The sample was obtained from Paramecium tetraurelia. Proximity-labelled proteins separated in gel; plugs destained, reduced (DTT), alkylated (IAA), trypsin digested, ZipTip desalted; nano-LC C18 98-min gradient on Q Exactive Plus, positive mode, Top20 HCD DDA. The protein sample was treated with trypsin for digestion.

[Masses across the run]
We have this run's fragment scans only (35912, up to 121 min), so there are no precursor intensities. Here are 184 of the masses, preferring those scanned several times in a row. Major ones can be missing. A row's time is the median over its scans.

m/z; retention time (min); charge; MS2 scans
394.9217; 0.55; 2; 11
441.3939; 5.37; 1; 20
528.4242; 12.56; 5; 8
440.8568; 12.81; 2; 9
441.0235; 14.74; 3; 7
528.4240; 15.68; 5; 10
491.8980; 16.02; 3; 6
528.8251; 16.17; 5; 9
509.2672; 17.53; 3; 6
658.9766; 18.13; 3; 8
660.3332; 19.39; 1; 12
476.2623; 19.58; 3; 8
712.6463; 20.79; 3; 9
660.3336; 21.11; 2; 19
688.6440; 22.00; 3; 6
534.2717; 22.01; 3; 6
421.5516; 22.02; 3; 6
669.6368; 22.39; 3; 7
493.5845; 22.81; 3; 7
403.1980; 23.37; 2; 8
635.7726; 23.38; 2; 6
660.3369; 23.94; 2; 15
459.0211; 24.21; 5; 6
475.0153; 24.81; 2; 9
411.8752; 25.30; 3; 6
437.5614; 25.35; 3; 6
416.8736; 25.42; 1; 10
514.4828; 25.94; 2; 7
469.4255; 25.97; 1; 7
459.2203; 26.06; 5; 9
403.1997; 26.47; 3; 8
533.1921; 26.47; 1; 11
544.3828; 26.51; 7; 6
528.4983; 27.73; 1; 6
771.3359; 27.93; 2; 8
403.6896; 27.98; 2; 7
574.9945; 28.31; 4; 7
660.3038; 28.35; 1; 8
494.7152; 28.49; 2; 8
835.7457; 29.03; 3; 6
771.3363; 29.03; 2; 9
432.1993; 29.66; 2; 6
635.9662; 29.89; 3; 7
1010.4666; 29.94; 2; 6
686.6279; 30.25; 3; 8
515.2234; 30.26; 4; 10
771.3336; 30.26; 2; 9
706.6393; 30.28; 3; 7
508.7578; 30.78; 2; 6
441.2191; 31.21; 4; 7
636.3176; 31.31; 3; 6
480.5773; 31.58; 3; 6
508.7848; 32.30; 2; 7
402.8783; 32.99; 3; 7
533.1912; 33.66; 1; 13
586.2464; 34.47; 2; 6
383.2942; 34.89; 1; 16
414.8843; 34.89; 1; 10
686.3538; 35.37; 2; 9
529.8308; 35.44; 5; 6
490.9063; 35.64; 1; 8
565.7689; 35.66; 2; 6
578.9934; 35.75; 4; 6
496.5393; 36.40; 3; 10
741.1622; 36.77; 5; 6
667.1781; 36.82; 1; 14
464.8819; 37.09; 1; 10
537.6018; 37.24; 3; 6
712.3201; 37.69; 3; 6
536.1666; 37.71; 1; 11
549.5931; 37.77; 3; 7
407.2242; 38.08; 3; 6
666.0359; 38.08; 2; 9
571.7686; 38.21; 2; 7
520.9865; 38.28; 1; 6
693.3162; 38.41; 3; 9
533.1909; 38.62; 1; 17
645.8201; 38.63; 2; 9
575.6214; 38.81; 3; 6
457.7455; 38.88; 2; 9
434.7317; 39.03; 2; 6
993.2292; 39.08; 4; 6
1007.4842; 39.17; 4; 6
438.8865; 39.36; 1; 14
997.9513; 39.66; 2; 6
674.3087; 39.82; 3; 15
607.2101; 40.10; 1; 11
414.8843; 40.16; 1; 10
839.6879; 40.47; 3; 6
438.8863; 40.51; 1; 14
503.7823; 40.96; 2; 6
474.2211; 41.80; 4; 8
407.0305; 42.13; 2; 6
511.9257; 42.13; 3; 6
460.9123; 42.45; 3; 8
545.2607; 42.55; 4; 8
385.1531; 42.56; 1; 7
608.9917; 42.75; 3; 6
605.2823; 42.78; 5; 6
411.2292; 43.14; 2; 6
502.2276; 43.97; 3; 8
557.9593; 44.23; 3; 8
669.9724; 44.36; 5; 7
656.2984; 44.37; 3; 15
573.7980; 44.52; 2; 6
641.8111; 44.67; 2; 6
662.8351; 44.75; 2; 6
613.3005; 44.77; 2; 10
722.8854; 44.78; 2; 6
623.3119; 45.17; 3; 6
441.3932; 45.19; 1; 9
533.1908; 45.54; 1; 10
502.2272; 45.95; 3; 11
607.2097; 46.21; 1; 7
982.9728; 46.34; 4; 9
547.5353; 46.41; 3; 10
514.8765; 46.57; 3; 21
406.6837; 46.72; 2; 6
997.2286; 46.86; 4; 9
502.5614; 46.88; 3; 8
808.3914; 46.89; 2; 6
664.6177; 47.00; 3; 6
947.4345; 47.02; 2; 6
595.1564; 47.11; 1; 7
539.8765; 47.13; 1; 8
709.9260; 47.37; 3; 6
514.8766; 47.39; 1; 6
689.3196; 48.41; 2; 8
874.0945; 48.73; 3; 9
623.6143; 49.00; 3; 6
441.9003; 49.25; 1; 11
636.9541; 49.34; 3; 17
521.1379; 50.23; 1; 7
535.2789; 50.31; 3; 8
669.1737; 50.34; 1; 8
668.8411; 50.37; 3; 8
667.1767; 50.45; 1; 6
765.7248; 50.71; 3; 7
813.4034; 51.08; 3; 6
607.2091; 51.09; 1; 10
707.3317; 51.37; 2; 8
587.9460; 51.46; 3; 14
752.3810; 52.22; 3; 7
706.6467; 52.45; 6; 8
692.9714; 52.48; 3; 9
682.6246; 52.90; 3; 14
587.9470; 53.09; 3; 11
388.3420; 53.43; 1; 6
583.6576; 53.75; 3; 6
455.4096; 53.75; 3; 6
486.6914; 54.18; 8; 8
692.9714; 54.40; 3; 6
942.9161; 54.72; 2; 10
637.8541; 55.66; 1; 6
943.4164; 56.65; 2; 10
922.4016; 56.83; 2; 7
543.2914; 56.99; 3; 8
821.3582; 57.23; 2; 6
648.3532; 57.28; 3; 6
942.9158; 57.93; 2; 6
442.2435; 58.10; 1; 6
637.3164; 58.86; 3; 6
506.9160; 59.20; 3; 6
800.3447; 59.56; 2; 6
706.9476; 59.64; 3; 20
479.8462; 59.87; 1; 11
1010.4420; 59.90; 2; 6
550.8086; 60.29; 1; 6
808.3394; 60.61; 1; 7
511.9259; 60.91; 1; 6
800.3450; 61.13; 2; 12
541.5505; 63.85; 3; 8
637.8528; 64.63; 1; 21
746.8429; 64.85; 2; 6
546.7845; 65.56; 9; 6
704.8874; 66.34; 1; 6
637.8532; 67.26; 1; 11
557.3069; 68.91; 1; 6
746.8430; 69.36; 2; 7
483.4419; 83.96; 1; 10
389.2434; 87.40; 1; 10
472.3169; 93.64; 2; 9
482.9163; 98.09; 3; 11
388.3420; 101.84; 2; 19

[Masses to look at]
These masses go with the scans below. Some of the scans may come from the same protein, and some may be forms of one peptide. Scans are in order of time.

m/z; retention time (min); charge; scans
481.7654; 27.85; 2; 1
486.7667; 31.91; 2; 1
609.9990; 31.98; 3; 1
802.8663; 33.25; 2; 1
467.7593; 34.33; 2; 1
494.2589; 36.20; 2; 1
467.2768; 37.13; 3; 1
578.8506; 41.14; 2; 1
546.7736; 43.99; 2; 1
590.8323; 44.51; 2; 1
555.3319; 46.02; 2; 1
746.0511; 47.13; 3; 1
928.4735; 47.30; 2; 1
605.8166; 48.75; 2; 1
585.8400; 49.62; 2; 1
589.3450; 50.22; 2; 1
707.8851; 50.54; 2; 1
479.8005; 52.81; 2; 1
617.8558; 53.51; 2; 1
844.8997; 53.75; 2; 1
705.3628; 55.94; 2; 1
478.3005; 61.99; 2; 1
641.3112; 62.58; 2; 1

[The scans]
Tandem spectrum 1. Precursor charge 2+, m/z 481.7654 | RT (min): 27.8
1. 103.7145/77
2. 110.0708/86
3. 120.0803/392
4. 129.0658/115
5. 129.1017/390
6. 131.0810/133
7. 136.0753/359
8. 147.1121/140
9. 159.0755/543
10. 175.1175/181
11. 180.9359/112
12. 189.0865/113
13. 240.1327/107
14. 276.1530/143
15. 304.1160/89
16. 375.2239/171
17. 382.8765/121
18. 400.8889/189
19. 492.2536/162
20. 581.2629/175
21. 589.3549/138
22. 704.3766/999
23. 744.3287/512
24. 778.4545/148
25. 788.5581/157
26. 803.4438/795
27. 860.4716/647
Suggested sequence: TGVDTIVEK with an M+1 precursor, 99%
Fragment matches:
704.3766,y6
803.4438,y7
860.4716,y8
159.0755,b2
129.1017,y1-H2O
375.2239,y3
276.1530,y2
147.1121,y1
589.3549,y5
131.0810,a2
240.1327,b3-H2O

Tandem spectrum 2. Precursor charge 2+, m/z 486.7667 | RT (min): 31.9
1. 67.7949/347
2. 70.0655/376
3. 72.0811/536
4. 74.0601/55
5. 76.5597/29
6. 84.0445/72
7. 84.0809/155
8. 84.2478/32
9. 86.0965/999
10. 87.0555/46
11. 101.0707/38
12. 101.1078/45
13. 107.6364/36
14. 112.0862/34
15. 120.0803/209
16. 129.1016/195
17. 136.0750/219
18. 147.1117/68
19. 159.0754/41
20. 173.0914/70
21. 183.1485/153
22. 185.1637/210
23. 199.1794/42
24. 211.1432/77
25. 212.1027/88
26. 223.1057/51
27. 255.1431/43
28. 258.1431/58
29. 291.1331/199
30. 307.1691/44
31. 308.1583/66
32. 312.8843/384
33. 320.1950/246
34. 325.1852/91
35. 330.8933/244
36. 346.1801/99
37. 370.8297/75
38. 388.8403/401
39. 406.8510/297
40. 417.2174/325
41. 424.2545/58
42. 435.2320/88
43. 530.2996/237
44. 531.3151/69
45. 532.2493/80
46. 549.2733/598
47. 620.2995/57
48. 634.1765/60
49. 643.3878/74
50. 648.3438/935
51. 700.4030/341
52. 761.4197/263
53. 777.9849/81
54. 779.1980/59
Suggested sequence: NPIVNYPR, 95%
Fragment matches:
86.0965,immonium L/I
648.3438,y5
549.2733,y4
72.0811,immonium V
70.0655,immonium P
761.4197,y6
136.0750,immonium Y
183.1485,int. PI-CO
325.1852,b3
212.1027,b2
435.2320,y3
532.2493,y4-NH3
211.1432,int. PI
308.1583,b3-NH3
424.2545,b4
87.0555,a1
307.1691,b3-H2O
255.1431,y2-NH3
112.0862,immonium R-NH3

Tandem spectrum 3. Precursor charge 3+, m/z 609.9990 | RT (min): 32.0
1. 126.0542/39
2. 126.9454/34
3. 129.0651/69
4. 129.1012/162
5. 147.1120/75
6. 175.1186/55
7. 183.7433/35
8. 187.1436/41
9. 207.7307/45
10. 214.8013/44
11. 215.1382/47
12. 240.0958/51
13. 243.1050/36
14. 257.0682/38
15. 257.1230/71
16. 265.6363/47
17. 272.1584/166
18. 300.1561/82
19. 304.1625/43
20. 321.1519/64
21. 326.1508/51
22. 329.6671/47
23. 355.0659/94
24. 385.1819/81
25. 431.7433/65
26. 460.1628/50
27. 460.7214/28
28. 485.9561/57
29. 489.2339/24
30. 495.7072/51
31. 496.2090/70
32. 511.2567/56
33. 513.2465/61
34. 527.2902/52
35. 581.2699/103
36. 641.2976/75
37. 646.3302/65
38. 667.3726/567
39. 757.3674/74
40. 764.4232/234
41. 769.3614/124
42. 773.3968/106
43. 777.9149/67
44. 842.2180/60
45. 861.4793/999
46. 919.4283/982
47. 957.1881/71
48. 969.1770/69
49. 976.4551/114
Suggested sequence: QQQQQQVVPPPPAPSAK, 90%
Fragment matches:
861.4793,y9
667.3726,y7
764.4232,y8
129.1012,y1-H2O
769.3614,b6
385.1819,b3
147.1120,y1
641.2976,b5
257.1230,b2
496.2090,b4-NH3
777.9149,y15-NH3++
240.0958,b2-NH3

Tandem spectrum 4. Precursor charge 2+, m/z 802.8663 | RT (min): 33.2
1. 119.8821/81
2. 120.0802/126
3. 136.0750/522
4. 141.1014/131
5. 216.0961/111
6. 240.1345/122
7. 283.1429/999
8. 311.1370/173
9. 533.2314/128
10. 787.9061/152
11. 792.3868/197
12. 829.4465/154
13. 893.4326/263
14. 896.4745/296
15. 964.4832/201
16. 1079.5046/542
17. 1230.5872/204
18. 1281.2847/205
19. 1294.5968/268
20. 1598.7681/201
Suggested sequence: YFSQDATLQQM[+15.9949]EK, 90%
Fragment matches:
283.1429,a2
1079.5046,y9
136.0750,immonium Y
1294.5968,y11
893.4326,y7
1230.5872,y11-CH4SO
964.4832,y8
792.3868,y6
311.1370,b2
533.2314,y4-H2O
120.0802,immonium F
216.0961,int. SQ

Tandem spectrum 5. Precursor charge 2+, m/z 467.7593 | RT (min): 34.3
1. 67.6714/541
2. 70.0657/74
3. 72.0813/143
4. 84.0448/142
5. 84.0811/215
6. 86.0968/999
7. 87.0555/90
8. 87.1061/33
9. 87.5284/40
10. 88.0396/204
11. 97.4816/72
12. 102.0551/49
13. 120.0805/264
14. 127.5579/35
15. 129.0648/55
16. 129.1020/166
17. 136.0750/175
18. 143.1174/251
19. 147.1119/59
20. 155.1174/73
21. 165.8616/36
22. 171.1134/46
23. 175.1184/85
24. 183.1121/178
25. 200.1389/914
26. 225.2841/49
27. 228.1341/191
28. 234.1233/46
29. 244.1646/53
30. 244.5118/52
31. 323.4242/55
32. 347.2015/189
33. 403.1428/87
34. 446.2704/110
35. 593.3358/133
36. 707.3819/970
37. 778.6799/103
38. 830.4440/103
Suggested sequence: NINFVATR, 98%
Fragment matches:
86.0968,immonium L/I
707.3819,y6
200.1389,a2
120.0805,immonium F
143.1174,int. VA-CO
228.1341,b2
347.2015,y3
72.0813,immonium V
593.3358,y5
446.2704,y4
87.0555,a1
175.1184,y1
171.1134,int. VA

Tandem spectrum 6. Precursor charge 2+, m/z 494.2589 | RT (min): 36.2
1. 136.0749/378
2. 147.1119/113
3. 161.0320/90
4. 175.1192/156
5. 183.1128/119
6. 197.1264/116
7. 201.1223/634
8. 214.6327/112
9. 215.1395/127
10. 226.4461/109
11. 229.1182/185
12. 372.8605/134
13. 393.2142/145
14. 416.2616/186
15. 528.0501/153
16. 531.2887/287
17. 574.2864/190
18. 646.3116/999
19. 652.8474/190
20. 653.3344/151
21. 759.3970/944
Suggested sequence: EVLDDLQR, 95%
Fragment matches:
646.3116,y5
759.3970,y6
201.1223,a2
531.2887,y4
416.2616,y3
229.1182,b2
175.1192,y1

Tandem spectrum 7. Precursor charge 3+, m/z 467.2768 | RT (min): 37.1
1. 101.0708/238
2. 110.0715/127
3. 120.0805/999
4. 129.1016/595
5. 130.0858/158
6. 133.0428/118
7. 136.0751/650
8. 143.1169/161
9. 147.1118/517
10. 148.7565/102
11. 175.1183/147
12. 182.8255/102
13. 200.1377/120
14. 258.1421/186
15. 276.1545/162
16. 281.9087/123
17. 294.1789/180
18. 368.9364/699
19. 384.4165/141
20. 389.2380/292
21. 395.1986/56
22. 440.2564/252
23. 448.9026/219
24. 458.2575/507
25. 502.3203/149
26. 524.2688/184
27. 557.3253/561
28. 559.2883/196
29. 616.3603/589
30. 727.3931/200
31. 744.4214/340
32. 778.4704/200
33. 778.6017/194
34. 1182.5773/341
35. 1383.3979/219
Suggested sequence: TKEVVVQNILEK, 99%
Fragment matches:
129.1016,y1-H2O
616.3603,y5
557.3253,b5
147.1118,y1
458.2575,b4
744.4214,y6
389.2380,y3
101.0708,immonium Q
727.3931,y6-NH3
258.1421,y2-H2O
276.1545,y2
130.0858,y1-NH3
502.3203,y4

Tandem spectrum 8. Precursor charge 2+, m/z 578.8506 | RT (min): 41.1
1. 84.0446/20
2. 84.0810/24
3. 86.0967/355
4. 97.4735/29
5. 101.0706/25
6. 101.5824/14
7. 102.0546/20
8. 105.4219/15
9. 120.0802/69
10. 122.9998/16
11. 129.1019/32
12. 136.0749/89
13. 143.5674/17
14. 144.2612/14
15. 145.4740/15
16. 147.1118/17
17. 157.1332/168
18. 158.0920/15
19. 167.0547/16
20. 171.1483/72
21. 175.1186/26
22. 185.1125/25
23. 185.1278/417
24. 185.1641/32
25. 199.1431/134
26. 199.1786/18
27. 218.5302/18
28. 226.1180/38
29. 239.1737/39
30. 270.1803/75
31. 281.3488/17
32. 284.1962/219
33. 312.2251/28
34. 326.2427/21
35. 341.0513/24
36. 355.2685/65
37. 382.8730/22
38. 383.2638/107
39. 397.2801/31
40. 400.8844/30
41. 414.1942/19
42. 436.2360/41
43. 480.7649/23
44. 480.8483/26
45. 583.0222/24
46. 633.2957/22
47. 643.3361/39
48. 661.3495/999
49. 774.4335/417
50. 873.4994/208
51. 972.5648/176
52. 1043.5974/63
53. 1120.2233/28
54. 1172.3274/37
Suggested sequence: IAVVIPQSTTK, 99%
Fragment matches:
661.3495,y6
185.1278,b2
774.4335,y7
86.0967,immonium L/I
284.1962,b3
873.4994,y8
972.5648,y9
157.1332,a2
199.1431,int. VV
383.2638,b4
270.1803,int. AVV
171.1483,int. VV-CO
355.2685,a4
1043.5974,y10
436.2360,y4
643.3361,y6-H2O
226.1180,int. PQ
129.1019,y1-H2O
312.2251,int. VVI
101.0706,immonium Q
84.0810,immonium K-NH3
84.0446,immonium Q-NH3
414.1942,int. PQST
147.1118,y1

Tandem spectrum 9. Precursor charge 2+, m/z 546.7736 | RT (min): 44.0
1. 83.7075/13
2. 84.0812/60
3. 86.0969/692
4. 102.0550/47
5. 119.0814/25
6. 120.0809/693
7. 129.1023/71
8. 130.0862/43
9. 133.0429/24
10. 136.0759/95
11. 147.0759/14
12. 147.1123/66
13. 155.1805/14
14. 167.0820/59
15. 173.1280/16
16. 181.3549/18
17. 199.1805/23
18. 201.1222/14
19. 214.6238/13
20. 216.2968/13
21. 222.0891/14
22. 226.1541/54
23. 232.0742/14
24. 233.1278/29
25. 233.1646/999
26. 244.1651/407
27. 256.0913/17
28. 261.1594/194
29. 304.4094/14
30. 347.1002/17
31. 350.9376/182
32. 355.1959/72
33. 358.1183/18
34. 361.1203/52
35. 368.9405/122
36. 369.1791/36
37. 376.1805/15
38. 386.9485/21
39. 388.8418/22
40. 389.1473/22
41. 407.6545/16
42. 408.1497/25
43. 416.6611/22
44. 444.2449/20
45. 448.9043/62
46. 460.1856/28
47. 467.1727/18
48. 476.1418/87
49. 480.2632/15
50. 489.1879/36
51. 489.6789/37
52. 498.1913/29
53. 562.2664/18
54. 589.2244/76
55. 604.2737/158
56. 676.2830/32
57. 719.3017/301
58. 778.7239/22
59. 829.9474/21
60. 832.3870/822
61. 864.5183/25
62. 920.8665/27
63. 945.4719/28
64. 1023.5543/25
Suggested sequence: FIIDC[+57.0215]AEPK, 99%
Fragment matches:
233.1646,a2
832.3870,y7
120.0809,immonium F
86.0969,immonium L/I
244.1651,y2
719.3017,y6
261.1594,b2
604.2737,y5
476.1418,int. DC[+57.0215]AE
355.1959,y3-H2O
129.1023,y1-H2O
147.1123,y1
84.0812,immonium K-NH3
226.1541,y2-H2O
102.0550,immonium E
130.0862,y1-NH3
460.1856,int. IDC[+57.0215]A
945.4719,y8
133.0429,immonium C(cam)
389.1473,int. IDC[+57.0215]
444.2449,y4
347.1002,int. DC[+57.0215]A
232.0742,int. C[+57.0215]A

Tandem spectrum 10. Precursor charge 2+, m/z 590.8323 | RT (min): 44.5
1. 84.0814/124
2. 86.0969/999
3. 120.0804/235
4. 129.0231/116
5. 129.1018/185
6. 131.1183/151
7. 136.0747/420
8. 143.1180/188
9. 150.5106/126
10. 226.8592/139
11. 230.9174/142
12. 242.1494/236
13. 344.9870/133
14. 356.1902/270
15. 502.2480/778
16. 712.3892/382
Suggested sequence: LQNLPLPEEK, 90%
Fragment matches:
86.0969,immonium L/I
502.2480,y4
712.3892,y6
356.1902,b3
242.1494,b2
129.1018,y1-H2O
84.0814,immonium K-NH3

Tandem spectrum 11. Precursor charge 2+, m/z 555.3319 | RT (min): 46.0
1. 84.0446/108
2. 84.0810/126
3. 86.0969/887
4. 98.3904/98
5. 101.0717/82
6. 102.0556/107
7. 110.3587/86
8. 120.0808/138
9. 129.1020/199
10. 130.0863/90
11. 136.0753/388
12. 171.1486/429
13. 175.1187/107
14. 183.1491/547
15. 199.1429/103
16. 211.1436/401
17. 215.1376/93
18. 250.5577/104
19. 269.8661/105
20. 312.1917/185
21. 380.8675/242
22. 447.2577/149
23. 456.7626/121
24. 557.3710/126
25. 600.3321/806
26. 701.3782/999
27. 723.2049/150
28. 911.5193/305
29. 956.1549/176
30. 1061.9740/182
Suggested sequence: VVPLTPDQLK, 90%
Fragment matches:
701.3782,y6
86.0969,immonium L/I
600.3321,y5
183.1491,int. PL-CO
171.1486,a2
211.1436,int. PL
911.5193,y8
129.1020,y1-H2O
312.1917,int. PLT
447.2577,y8-H2O++
84.0810,immonium K-NH3
84.0446,immonium Q-NH3
199.1429,b2
215.1376,int. LT
130.0863,y1-NH3
101.0717,immonium Q

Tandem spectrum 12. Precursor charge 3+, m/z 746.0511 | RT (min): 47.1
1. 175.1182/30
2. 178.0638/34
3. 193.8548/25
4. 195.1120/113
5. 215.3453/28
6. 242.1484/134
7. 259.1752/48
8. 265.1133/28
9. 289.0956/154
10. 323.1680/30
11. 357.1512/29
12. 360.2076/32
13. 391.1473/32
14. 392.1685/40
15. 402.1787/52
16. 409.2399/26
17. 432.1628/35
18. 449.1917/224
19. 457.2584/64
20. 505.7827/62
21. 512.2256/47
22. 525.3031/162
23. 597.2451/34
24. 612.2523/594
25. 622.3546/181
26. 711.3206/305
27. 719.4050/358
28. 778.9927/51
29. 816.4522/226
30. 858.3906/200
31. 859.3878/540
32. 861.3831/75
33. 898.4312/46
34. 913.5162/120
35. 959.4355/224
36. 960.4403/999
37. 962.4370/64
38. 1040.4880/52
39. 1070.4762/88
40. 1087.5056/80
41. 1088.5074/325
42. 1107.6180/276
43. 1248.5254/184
Suggested sequence: AVANFNENPTAPPPPPPPPPSK, 90%
Fragment matches:
719.4050,y7
1107.6180,y11
816.4522,y8
622.3546,y6
525.3031,y5
242.1484,b3
913.5162,y9
457.2584,y9++
505.7827,y10++
1040.4880,b10-H2O
360.2076,y7++

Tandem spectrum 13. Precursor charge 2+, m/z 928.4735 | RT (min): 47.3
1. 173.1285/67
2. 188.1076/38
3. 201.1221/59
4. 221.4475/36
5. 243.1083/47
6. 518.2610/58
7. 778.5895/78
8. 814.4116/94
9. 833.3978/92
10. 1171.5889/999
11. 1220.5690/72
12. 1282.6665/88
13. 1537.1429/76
Suggested sequence: SLIENQPLQSDINQEK, 90%
Fragment matches:
1171.5889,y10
833.3978,y7
173.1285,a2
201.1221,b2
518.2610,y4
243.1083,int. NQ

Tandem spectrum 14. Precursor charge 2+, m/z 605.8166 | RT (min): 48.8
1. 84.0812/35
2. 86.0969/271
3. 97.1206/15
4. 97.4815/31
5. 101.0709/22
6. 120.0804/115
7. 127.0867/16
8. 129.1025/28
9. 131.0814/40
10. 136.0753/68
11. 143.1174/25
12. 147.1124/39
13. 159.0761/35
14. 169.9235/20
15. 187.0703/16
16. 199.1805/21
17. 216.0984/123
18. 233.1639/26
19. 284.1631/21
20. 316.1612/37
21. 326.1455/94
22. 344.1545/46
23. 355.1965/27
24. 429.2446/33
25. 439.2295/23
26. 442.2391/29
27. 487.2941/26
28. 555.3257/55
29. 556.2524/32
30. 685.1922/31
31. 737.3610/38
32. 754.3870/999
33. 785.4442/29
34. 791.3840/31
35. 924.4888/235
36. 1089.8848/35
Suggested sequence: SAGAGIPAFYTR, 95%
Fragment matches:
754.3870,y6
86.0969,immonium L/I
924.4888,y8
216.0984,b3
120.0804,immonium F
326.1455,b5-H2O
136.0753,immonium Y
344.1545,b5
131.0814,a2
737.3610,y6-NH3
316.1612,a5
159.0761,b2
439.2295,y3

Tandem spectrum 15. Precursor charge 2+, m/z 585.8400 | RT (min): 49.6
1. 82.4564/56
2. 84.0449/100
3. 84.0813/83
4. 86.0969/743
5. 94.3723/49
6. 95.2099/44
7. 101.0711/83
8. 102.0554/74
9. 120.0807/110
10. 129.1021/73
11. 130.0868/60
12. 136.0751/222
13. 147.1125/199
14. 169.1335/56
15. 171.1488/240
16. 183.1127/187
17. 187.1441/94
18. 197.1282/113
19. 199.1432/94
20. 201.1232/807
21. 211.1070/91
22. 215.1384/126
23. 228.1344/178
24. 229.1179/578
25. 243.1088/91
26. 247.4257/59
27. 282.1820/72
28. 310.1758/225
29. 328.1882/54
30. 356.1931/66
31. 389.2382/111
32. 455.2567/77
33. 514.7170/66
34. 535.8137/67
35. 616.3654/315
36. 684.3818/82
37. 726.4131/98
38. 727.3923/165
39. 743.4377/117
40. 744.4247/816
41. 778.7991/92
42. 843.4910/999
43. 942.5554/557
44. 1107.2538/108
Compared with scan 7, the neutral mass is about 229.14 Da lighter. The peaks in common include scan 7's y1, y3, y5 and y6. Moved by the same mass: scan 7's b4 to 229.1179 (b2 here), b5 to 328.1882 (b3 here).
Suggested sequence: EVVVQNILEK, 99%
Fragment matches:
843.4910,y7
744.4247,y6
201.1232,a2
86.0969,immonium L/I
229.1179,b2
942.5554,y8
616.3654,y5
171.1488,int. VV-CO
310.1758,b3-H2O
147.1125,y1
228.1344,int. VQ
727.3923,y6-NH3
389.2382,y3
84.0449,immonium E-H2O
726.4131,y6-H2O
199.1432,int. VV
243.1088,int. QN
211.1070,b2-H2O
101.0711,immonium Q
84.0813,immonium K-NH3
455.2567,int. VQNI
102.0554,a1
129.1021,y1-H2O
356.1931,int. QNI
130.0868,y1-NH3
328.1882,b3

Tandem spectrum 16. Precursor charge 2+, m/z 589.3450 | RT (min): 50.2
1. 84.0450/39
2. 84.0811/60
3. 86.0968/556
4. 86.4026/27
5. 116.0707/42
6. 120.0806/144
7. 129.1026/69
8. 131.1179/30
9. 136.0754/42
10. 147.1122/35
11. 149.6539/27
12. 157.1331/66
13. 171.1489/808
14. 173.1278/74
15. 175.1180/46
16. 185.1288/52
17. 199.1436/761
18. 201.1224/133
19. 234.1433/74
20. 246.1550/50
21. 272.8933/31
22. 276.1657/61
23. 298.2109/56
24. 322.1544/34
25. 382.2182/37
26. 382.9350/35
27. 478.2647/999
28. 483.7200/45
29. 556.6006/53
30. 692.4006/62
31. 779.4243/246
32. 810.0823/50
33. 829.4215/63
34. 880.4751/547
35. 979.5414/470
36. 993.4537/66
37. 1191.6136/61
Suggested sequence: VVVTSTIPFSK, 99%
Fragment matches:
478.2647,y4
171.1489,a2
199.1436,b2
86.0968,immonium L/I
880.4751,y8
979.5414,y9
779.4243,y7
120.0806,immonium F
201.1224,int. VT
234.1433,y2
173.1278,int. VT-CO
129.1026,y1-H2O
692.4006,y6
84.0811,immonium K-NH3
298.2109,b3
147.1122,y1

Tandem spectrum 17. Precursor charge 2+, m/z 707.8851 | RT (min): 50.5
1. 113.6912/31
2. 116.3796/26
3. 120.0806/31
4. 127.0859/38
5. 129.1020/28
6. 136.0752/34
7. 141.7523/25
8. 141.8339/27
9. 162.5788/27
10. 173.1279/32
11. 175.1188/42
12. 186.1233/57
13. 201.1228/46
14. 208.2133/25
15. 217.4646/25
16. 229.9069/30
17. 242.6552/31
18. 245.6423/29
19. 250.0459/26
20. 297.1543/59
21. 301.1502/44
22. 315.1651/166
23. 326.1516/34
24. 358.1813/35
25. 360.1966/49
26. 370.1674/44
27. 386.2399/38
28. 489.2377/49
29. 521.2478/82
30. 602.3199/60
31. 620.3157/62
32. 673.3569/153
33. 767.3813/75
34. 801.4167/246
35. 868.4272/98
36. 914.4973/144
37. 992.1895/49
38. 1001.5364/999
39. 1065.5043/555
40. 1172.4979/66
Suggested sequence: ISNVSLQALEGQR, 99%
Fragment matches:
1001.5364,y9
801.4167,y7
315.1651,b3
673.3569,y6
914.4973,y8
602.3199,y5
297.1543,b3-H2O
489.2377,y4
360.1966,y3
201.1228,b2
301.1502,int. SNV
175.1188,y1
173.1279,a2

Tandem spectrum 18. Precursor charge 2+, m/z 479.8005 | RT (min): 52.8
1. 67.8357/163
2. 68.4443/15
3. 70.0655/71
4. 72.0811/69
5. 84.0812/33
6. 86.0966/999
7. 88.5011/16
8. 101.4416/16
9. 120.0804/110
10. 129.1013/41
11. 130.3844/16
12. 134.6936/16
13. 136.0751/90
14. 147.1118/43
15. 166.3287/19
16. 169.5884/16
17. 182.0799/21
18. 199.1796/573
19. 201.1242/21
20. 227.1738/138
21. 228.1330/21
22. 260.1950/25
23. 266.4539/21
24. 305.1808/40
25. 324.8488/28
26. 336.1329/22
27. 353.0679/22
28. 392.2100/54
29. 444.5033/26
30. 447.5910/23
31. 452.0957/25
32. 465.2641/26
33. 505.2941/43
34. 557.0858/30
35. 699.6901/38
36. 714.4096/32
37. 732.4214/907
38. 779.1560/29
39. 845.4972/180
Suggested sequence: LLGGLLSGTK, 99%
Fragment matches:
86.0966,immonium L/I
732.4214,y8
199.1796,a2
845.4972,y9
227.1738,b2
392.2100,y4
147.1118,y1
505.2941,y5
129.1013,y1-H2O
305.1808,y3
84.0812,immonium K-NH3
714.4096,y8-H2O
228.1330,int. LGG

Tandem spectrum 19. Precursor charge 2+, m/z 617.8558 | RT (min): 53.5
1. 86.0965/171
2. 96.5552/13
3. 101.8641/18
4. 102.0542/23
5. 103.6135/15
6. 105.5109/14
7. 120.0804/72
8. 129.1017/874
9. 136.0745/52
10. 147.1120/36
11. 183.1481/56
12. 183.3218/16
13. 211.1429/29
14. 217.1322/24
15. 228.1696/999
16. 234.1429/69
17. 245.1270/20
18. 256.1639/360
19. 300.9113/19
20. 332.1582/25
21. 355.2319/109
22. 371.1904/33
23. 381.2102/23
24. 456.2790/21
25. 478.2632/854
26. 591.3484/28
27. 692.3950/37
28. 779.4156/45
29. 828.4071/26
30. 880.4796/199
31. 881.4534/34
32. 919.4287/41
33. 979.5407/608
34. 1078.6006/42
Relative to scan 16, this peptide measures about 57.02 Da heavier. The peaks in common include scan 16's y1, y2, y4, y6, y7, y8 and y9. Moved by the same mass: scan 16's b2 to 256.1639, b3 to 355.2319.
Suggested sequence: [+57.0215]-VVVTSTIPFSK, 85%
Fragment matches:
228.1696,a2
129.1017,a1
478.2632,y4
979.5407,y9
256.1639,b2
880.4796,y8
86.0965,immonium L/I
355.2319,b3
120.0804,immonium F
234.1429,y2
183.1481,int. IP-CO
779.4156,y7
1078.6006,y10
692.3950,y6
147.1120,y1
211.1429,int. IP
591.3484,y5
332.1582,int. PFS
217.1322,int. PF-CO
381.2102,y3
456.2790,b4
245.1270,int. PF

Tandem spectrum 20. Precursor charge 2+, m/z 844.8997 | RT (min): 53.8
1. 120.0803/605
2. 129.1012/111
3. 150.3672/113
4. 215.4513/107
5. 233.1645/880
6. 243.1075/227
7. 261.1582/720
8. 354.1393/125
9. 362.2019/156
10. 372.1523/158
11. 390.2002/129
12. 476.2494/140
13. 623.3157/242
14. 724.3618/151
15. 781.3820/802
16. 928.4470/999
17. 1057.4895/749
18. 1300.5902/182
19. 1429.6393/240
Suggested sequence: IFENQEFGTFNTNK, 98%
Fragment matches:
928.4470,y8
233.1645,a2
781.3820,y7
1057.4895,y9
261.1582,b2
120.0803,immonium F
623.3157,y5
243.1075,int. NQ
372.1523,int. ENQ
362.2019,y3
724.3618,y6
476.2494,y4
390.2002,b3
354.1393,int. ENQ-H2O
129.1012,y1-H2O

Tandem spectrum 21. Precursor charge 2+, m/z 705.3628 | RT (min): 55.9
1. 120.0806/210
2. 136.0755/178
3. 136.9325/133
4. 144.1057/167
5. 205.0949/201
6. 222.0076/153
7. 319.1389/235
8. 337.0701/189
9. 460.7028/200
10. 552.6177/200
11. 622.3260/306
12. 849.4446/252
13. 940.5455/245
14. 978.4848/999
Suggested sequence: GFNIEQVNYAVR, 90%
Fragment matches:
978.4848,y8
622.3260,y5
849.4446,y7
319.1389,b3
120.0806,immonium F
205.0949,b2
136.0755,immonium Y

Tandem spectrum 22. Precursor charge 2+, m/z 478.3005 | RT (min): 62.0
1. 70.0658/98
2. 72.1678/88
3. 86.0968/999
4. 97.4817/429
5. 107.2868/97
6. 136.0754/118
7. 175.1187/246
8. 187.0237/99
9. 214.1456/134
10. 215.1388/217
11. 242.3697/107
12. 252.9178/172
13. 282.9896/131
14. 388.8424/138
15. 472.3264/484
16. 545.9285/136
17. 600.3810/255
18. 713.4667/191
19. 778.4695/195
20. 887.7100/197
Suggested sequence: ELLQAILR, 98%
Fragment matches:
86.0968,immonium L/I
472.3264,y4
600.3810,y5
175.1187,y1
215.1388,a2
713.4667,y6

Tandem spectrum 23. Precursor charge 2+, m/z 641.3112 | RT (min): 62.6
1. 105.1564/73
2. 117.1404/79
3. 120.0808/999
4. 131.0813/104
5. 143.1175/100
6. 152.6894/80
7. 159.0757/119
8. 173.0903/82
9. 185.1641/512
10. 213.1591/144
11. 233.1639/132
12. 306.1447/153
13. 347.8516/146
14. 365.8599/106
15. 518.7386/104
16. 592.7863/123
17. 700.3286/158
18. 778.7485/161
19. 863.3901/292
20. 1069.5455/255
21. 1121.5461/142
Suggested sequence: SAFIYYFQDK, 90%
Fragment matches:
120.0808,immonium F
863.3901,y6
700.3286,y5
306.1447,b3
159.0757,b2
131.0813,a2

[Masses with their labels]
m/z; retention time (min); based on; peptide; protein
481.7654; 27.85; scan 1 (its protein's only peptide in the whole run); TGVDTIVEK with an M+1 precursor; Succinyl-CoA:3-ketoacid-coenzyme A transferase (A0DZJ4) (rests on one peptide)
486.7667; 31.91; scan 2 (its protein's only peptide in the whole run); NPIVNYPR; Uncharacterized protein (A0BVV5) (rests on one peptide)
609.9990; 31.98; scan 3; QQQQQQVVPPPPAPSAK; WH2 domain-containing protein (A0CS42)
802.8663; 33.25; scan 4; YFSQDATLQQM[+15.9949]EK; Uncharacterized protein (A0D5H9)
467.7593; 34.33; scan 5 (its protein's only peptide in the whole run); NINFVATR; PHD-type domain-containing protein (A0CYY8) (rests on one peptide)
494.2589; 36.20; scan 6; EVLDDLQR; EF-hand domain-containing protein (A0DW68)
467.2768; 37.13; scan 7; TKEVVVQNILEK; Uncharacterized protein (A0D5H9)
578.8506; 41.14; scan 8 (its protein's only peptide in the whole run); IAVVIPQSTTK; G domain-containing protein (A0C2L2) (rests on one peptide)
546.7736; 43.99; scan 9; FIIDC[+57.0215]AEPK; Large ribosomal subunit protein eL22 (A0E0C9)
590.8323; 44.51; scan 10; LQNLPLPEEK; Uncharacterized protein (A0D5H9)
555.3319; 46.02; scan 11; VVPLTPDQLK; Jacalin-type lectin domain-containing protein (A0BVE0)
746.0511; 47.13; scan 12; AVANFNENPTAPPPPPPPPPSK; WH2 domain-containing protein (A0CS42)
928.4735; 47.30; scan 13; SLIENQPLQSDINQEK; Uncharacterized protein (A0CTK3)
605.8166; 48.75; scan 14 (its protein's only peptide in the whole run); SAGAGIPAFYTR; Succinyl-CoA:3-ketoacid-coenzyme A transferase (A0DZJ4) (rests on one peptide)
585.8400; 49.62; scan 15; EVVVQNILEK; Uncharacterized protein (A0D5H9)
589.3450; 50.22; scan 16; VVVTSTIPFSK; Large ribosomal subunit protein eL22 (A0E0C9)
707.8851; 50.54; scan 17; ISNVSLQALEGQR; Uncharacterized protein (A0E036)
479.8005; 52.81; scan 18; LLGGLLSGTK; Jacalin-type lectin domain-containing protein (A0BVE0)
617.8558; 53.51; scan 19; [+57.0215]-VVVTSTIPFSK; Large ribosomal subunit protein eL22 (A0E0C9)
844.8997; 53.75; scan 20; IFENQEFGTFNTNK; Uncharacterized protein (A0D5H9)
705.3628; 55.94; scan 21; GFNIEQVNYAVR; a variant or close relative of Uncharacterized protein (A0D5H9)
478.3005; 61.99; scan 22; ELLQAILR; Uncharacterized protein (A0D5H9)
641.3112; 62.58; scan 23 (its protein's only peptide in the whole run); SAFIYYFQDK; HMG box domain-containing protein (A0D8A0) (rests on one peptide)

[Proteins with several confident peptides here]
- Scans 1 and 14: 2 peptides of Succinyl-CoA:3-ketoacid-coenzyme A transferase (GSPATT00021628001, A0DZJ4). These scans cover residues 124-144 of its 497 residues.
- Scans 3 and 12: 2 peptides of WH2 domain-containing protein (GSPATT00009881001, A0CS42). These scans cover residues 241-279 of its 417 residues.
- Scans 4, 7, 10, 15, 20, 21 and 22: 7 peptides of Uncharacterized protein (GSPATT00039279001, A0D5H9) or of its close relatives.
- Scans 9, 16 and 19: 2 peptides of Large ribosomal subunit protein eL22 (GSPATT00021914001, A0E0C9). These scans cover residues 19-27 and 67-77 of its 122 residues.
- Scans 11 and 18: 2 peptides of Jacalin-type lectin domain-containing protein (GSPATT00005753001, A0BVE0). These scans cover residues 71-80 and 153-162 of its 369 residues.